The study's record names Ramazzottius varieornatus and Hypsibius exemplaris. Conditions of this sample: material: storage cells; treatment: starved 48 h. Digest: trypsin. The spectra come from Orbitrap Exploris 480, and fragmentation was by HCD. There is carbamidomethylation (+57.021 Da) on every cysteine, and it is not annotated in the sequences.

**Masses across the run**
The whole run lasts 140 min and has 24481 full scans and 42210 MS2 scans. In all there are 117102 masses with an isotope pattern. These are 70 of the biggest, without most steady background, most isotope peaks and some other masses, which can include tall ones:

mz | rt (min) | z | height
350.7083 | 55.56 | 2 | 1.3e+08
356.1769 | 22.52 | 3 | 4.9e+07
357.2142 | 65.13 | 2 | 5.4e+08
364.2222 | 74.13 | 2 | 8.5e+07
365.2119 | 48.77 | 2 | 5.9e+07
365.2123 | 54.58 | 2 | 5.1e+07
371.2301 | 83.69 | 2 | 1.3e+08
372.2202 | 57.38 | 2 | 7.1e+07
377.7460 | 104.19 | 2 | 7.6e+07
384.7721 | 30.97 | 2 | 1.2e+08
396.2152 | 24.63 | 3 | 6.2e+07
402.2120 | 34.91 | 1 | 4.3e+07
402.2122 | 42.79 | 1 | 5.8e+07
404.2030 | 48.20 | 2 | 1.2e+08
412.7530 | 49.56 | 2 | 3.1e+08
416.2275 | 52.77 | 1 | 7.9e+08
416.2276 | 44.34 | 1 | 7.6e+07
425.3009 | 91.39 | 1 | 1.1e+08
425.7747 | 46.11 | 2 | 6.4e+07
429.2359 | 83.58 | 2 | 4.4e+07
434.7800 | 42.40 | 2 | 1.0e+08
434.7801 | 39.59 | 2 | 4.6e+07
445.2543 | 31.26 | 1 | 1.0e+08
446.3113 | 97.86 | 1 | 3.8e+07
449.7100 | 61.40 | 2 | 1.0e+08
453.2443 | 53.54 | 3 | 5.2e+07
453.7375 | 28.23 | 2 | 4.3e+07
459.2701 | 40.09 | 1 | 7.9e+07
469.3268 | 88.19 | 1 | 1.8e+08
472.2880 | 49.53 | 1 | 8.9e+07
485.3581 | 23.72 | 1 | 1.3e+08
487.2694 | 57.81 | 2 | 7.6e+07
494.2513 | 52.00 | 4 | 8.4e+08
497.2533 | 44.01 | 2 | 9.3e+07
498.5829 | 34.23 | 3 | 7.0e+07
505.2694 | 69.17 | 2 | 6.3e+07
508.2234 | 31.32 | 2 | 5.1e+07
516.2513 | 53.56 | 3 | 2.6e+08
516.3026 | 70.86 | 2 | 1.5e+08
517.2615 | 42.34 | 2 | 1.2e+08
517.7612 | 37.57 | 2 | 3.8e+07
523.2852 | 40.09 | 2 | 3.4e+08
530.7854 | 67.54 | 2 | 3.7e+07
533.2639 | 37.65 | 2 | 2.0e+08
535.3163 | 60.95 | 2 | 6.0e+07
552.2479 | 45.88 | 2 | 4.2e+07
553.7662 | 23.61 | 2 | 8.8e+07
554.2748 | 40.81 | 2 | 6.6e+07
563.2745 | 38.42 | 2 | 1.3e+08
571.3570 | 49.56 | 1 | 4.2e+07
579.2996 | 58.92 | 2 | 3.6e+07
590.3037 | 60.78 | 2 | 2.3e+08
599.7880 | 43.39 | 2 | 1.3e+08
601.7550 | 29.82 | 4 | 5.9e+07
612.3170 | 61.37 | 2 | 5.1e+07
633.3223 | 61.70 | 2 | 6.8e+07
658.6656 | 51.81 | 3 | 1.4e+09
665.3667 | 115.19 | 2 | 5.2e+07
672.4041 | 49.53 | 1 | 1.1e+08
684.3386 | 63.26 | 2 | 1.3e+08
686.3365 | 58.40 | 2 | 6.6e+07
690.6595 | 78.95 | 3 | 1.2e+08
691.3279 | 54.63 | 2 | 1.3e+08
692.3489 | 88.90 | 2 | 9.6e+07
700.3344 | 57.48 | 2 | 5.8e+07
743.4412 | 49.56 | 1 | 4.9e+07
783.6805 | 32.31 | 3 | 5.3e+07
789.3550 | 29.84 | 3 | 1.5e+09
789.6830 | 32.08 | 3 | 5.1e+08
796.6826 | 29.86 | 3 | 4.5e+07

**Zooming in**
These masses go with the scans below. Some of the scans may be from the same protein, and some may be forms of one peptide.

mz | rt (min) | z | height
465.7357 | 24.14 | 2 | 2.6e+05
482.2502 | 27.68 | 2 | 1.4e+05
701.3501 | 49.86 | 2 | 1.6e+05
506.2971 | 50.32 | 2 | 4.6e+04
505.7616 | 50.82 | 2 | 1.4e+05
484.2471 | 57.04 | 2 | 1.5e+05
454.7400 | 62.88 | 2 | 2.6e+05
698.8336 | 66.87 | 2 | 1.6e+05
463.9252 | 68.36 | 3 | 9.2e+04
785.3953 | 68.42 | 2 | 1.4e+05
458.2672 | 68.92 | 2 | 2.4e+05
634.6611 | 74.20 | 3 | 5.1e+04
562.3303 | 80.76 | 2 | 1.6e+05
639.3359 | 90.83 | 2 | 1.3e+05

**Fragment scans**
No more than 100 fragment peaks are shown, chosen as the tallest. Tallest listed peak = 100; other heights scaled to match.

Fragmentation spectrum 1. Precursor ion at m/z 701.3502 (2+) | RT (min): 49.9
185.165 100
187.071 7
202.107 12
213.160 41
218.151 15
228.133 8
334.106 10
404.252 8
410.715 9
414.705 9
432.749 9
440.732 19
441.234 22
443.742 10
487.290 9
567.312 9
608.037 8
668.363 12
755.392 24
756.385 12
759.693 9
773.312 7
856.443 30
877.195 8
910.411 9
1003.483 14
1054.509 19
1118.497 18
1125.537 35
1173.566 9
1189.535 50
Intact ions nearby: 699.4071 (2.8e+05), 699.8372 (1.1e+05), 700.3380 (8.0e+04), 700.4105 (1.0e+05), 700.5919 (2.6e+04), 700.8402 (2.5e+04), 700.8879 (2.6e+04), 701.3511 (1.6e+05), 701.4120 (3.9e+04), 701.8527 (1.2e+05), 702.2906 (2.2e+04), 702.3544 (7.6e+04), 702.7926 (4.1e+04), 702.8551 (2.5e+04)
Match: LVADM(+15.99)TSTYSVAK
Chance of being right: 0.99
Also possible: nothing close
Marked peaks:
* 185.165 = a2
* 187.071 = int. AD
* 213.160 = b2
* 218.151 = y2
* 334.106 = int. ADM(+15.99)
* 404.252 = y4
* 567.312 = y5
* 668.363 = y6
* 755.392 = y7
* 856.443 = y8
* 1003.483 = y9
* 1054.509 = y10-CH4SO
* 1118.497 = y10
* 1125.537 = y11-CH4SO
* 1189.535 = y11

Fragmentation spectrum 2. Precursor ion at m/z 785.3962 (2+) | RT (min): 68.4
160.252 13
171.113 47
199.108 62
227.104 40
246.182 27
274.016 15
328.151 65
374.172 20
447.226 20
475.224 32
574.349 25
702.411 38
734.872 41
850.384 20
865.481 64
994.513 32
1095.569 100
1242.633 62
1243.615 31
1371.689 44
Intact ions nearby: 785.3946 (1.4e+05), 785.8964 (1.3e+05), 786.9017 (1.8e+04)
Match: TPEFTEYQTQVVK
Chance of being right: 0.99
Also possible: nothing close
Marked peaks:
* 171.113 = a2
* 199.108 = b2
* 227.104 = int. PE
* 246.182 = y2
* 328.151 = b3
* 374.172 = int. PEF
* 447.226 = a4
* 475.224 = b4
* 574.349 = y5
* 702.411 = y6
* 734.872 = y12^2+
* 865.481 = y7
* 994.513 = y8
* 1095.569 = y9
* 1242.633 = y10
* 1371.689 = y11

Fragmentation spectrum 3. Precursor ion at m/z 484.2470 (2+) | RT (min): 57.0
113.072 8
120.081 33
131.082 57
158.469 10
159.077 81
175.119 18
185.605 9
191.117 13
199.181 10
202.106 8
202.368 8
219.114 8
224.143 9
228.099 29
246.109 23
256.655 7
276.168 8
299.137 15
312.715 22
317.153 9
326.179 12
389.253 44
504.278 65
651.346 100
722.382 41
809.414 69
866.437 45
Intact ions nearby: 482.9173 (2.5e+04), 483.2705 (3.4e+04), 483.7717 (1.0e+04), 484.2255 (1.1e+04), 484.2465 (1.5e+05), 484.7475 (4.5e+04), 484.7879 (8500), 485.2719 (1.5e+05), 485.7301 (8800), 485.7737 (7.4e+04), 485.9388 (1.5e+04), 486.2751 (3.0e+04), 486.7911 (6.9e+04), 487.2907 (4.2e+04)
Match: TGSAFDLTR
Chance of being right: 0.99
Also possible: nothing close
Marked peaks:
* 120.081 = immonium F
* 131.082 = a2
* 159.077 = b2
* 175.119 = y1
* 191.117 = int. AF-CO
* 219.114 = int. AF
* 228.099 = b3-H2O
* 246.109 = b3
* 276.168 = y2
* 299.137 = b4-H2O
* 326.179 = y5^2+
* 389.253 = y3
* 504.278 = y4
* 651.346 = y5
* 722.382 = y6
* 809.414 = y7
* 866.437 = y8

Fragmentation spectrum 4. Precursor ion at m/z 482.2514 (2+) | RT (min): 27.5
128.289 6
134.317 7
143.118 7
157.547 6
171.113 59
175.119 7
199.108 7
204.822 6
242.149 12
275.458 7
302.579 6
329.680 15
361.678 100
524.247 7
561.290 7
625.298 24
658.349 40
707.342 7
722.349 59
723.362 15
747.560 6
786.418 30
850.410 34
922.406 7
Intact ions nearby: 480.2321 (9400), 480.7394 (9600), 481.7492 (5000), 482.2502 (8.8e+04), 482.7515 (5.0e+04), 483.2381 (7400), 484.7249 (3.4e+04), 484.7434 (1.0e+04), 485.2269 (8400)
Match: LGAPTM(+15.99)TTR
Chance of being right: 0.95
Also possible: nothing close
Marked peaks:
* 143.118 = a2
* 171.113 = b2
* 175.119 = y1
* 199.108 = int. PT
* 242.149 = b3
* 329.680 = y6-CH4SO^2+
* 361.678 = y6^2+
* 524.247 = y4
* 625.298 = y5
* 658.349 = y6-CH4SO
* 722.349 = y6
* 850.410 = y8

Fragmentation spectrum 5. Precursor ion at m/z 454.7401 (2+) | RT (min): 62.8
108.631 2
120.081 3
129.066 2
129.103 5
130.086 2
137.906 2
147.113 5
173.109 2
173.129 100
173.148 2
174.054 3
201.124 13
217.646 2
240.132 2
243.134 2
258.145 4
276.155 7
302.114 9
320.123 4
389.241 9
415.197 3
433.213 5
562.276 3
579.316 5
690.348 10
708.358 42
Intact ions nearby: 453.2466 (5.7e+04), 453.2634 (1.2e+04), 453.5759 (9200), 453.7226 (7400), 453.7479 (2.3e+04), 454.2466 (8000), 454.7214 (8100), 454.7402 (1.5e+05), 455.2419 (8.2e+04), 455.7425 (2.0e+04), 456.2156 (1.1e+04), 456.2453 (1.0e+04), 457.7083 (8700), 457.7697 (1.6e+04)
Match: no confident match

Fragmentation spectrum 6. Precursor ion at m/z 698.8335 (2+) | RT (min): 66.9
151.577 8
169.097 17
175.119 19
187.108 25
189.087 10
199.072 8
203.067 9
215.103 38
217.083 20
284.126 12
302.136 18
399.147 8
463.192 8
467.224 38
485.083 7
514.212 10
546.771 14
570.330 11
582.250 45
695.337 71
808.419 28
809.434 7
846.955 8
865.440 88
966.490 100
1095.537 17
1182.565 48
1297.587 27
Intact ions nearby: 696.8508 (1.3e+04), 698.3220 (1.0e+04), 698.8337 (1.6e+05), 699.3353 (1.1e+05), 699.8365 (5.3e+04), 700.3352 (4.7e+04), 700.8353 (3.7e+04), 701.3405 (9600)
Match: VDSETGIIDYER
Chance of being right: 0.99
Also possible: nothing close
Marked peaks:
* 175.119 = y1
* 187.108 = a2
* 189.087 = int. SE-CO
* 199.072 = int. SE-H2O
* 203.067 = int. DS
* 215.103 = b2
* 217.083 = int. SE
* 284.126 = b3-H2O
* 302.136 = b3
* 467.224 = y3
* 514.212 = b5-H2O
* 582.250 = y4
* 695.337 = y5
* 808.419 = y6
* 865.440 = y7
* 966.490 = y8
* 1095.537 = y9
* 1182.565 = y10
* 1297.587 = y11

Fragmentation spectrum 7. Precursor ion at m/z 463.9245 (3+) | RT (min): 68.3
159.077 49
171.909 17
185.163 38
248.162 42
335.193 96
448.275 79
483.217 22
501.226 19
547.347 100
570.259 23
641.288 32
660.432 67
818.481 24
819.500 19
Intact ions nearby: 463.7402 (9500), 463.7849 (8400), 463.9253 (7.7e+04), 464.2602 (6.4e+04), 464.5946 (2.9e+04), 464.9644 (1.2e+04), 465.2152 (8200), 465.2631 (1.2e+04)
Match: GTEAAAASALVISTK
Chance of being right: 0.99
Also possible: nothing close
Marked peaks:
* 159.077 = b2
* 248.162 = y2
* 335.193 = y3
* 448.275 = y4
* 483.217 = b6-H2O
* 547.347 = y5
* 641.288 = b8-H2O
* 660.432 = y6

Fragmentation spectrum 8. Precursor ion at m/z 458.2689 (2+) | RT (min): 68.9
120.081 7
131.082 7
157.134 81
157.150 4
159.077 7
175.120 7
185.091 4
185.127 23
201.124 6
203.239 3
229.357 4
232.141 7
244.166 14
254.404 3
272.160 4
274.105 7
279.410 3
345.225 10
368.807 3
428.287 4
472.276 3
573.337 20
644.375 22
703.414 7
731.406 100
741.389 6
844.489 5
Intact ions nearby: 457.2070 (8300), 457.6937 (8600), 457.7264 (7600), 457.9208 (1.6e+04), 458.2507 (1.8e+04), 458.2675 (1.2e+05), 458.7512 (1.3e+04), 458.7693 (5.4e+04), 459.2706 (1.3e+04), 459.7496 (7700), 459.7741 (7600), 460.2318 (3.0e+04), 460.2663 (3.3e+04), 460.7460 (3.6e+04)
Match: ALSADLLGR
Chance of being right: 0.99
Also possible: nothing close
Marked peaks:
* 131.082 = int. SA-CO
* 157.134 = a2
* 159.077 = int. SA
* 175.120 = y1
* 185.127 = b2
* 201.124 = int. LS
* 232.141 = y2
* 244.166 = a3
* 272.160 = b3
* 274.105 = int. SAD
* 345.225 = y3
* 573.337 = y5
* 644.375 = y6
* 731.406 = y7
* 844.489 = y8

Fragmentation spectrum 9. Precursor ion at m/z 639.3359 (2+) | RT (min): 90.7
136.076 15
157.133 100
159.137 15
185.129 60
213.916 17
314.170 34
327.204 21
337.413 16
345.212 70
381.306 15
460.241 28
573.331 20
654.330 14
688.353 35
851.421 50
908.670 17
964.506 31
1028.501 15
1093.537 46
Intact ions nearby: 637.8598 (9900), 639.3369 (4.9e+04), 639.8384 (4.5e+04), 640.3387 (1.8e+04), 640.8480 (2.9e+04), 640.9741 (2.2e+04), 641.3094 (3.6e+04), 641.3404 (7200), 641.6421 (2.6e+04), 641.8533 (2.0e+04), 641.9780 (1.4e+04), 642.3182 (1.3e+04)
Match: ALELYDLDPTK
Chance of being right: 0.99
Also possible: nothing close
Marked peaks:
* 136.076 = immonium Y
* 157.133 = a2
* 185.129 = b2
* 314.170 = b3
* 327.204 = y3-H2O
* 345.212 = y3
* 460.241 = y4
* 573.331 = y5
* 688.353 = y6
* 851.421 = y7
* 964.506 = y8
* 1093.537 = y9

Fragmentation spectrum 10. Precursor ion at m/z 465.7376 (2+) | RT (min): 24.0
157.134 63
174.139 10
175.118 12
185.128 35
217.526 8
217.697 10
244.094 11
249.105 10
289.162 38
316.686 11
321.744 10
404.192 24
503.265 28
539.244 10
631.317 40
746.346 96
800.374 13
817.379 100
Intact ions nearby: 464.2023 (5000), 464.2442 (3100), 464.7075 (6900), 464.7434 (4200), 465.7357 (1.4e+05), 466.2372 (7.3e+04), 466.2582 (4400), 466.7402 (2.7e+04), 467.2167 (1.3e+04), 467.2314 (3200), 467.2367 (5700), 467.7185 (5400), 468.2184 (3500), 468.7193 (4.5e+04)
Match: IADQVDNR
Chance of being right: 0.99
Also possible: nothing close
Marked peaks:
* 157.134 = a2
* 175.118 = y1
* 185.128 = b2
* 244.094 = int. DQ
* 289.162 = y2
* 404.192 = y3
* 503.265 = y4
* 631.317 = y5
* 746.346 = y6
* 817.379 = y7

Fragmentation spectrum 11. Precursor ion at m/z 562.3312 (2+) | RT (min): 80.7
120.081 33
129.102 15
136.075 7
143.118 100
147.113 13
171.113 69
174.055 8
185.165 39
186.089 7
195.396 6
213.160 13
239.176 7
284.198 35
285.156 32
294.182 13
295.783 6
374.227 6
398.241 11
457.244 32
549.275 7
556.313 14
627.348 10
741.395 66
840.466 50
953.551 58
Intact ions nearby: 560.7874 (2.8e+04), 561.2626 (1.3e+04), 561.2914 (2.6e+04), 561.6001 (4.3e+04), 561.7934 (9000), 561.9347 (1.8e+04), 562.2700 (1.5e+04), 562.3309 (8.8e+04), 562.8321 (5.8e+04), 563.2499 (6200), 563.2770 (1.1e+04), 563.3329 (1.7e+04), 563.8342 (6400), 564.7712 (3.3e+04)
Match: AVLVNAVYFK
Chance of being right: 0.99
Also possible: nothing close
Marked peaks:
* 120.081 = immonium F
* 129.102 = y1-H2O
* 136.075 = immonium Y
* 143.118 = a2
* 147.113 = y1
* 171.113 = b2
* 185.165 = int. VL-CO
* 186.089 = int. NA
* 213.160 = int. VL
* 284.198 = b3
* 285.156 = int. VNA
* 294.182 = y2
* 398.241 = int. LVNA
* 457.244 = y3
* 556.313 = y4
* 627.348 = y5
* 741.395 = y6
* 840.466 = y7
* 953.551 = y8

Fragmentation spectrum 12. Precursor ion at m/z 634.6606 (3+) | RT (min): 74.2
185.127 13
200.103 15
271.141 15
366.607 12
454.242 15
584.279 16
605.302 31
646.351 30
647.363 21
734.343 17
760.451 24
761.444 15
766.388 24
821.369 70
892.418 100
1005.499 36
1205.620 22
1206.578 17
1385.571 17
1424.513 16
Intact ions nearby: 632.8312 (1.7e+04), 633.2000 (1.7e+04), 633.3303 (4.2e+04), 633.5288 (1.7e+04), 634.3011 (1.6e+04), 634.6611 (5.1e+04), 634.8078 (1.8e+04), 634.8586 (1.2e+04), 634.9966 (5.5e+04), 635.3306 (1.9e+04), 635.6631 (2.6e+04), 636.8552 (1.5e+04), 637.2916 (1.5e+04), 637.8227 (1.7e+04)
Match: AQQANAISLIASENQTSR
Chance of being right: 0.90
Also possible: nothing close
Marked peaks:
* 185.127 = int. AI
* 200.103 = b2
* 584.279 = b6
* 605.302 = y5
* 734.343 = y6
* 766.388 = b8-H2O
* 821.369 = y7
* 892.418 = y8
* 1005.499 = y9
* 1205.620 = y11

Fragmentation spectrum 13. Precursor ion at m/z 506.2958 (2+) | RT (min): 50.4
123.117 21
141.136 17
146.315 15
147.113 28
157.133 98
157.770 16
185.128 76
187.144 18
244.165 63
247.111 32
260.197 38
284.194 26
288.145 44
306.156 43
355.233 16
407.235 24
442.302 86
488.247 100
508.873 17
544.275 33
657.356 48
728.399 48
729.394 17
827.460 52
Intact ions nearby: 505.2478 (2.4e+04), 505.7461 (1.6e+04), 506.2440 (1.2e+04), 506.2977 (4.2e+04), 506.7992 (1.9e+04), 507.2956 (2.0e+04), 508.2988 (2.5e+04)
Match: AIVALANDPK
Chance of being right: 0.99
Also possible: nothing close
Marked peaks:
* 147.113 = y1
* 157.133 = a2
* 185.128 = b2
* 244.165 = y2
* 284.194 = b3
* 355.233 = b4
* 544.275 = y5
* 657.356 = y6
* 728.399 = y7
* 827.460 = y8

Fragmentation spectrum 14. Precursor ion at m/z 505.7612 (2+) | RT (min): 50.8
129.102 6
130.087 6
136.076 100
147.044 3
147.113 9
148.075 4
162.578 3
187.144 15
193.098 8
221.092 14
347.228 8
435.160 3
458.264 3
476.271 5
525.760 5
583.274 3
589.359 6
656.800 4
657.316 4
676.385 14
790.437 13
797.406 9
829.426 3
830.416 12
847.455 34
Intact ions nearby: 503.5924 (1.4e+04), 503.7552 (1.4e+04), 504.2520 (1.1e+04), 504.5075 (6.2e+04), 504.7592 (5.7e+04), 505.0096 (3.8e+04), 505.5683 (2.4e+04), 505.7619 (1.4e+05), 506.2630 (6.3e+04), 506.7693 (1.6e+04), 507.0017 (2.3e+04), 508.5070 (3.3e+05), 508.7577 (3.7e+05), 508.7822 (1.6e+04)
Match: YGNSLESLK
Chance of being right: 0.99
Also possible: nothing close
Marked peaks:
* 129.102 = y1-H2O
* 130.087 = y1-NH3
* 136.076 = immonium Y
* 147.113 = y1
* 193.098 = a2
* 221.092 = b2
* 347.228 = y3
* 458.264 = y4-H2O
* 476.271 = y4
* 589.359 = y5
* 676.385 = y6
* 790.437 = y7
* 829.426 = y8-H2O
* 830.416 = y8-NH3
* 847.455 = y8

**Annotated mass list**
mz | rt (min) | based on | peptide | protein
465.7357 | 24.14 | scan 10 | IADQVDNR | Serine hydroxymethyltransferase (A0A1W0WHC8)
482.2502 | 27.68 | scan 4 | LGAPTM(+15.99)TTR | Serine hydroxymethyltransferase (A0A1W0WHC8)
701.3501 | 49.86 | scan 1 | LVADM(+15.99)TSTYSVAK | Angiotensin-converting enzyme (A0A1W0XBU9)
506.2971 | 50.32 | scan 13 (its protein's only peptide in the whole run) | AIVALANDPK | Dehydrogenase/reductase SDR family member 1 (A0A1W0X345) (rests on one peptide)
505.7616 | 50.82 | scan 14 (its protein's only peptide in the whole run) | YGNSLESLK | Squalene synthase (A0A1W0WLT2) (rests on one peptide)
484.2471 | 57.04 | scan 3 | TGSAFDLTR | Heterochromatin-associated protein MENT (A0A1W0X015)
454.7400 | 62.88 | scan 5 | not assigned | -
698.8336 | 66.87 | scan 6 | VDSETGIIDYER | Serine hydroxymethyltransferase (A0A1W0WHC8)
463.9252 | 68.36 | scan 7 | GTEAAAASALVISTK | Heterochromatin-associated protein MENT (A0A1W0X015)
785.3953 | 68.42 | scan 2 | TPEFTEYQTQVVK | Serine hydroxymethyltransferase (A0A1W0WHC8)
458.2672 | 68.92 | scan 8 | ALSADLLGR | Heterochromatin-associated protein MENT (A0A1W0X015)
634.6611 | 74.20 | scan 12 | AQQANAISLIASENQTSR | Serine hydroxymethyltransferase (A0A1W0WHC8)
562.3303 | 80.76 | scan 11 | AVLVNAVYFK | Heterochromatin-associated protein MENT (A0A1W0X015)
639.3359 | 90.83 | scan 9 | ALELYDLDPTK | Serine hydroxymethyltransferase (A0A1W0WHC8)

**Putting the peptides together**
- Scans 2, 4, 6, 9, 10 and 12: 6 peptides of Serine hydroxymethyltransferase (BV898_11225, A0A1W0WHC8). These scans cover residues 70-87, 128-138, 202-213, 349-361, 431-439 and 459-466 of its 513 residues.
- Scans 3, 7, 8 and 11: 4 peptides of Heterochromatin-associated protein MENT (BV898_05156, A0A1W0X015). These scans cover residues 202-211, 270-278, 298-306 and 349-363 of its 405 residues.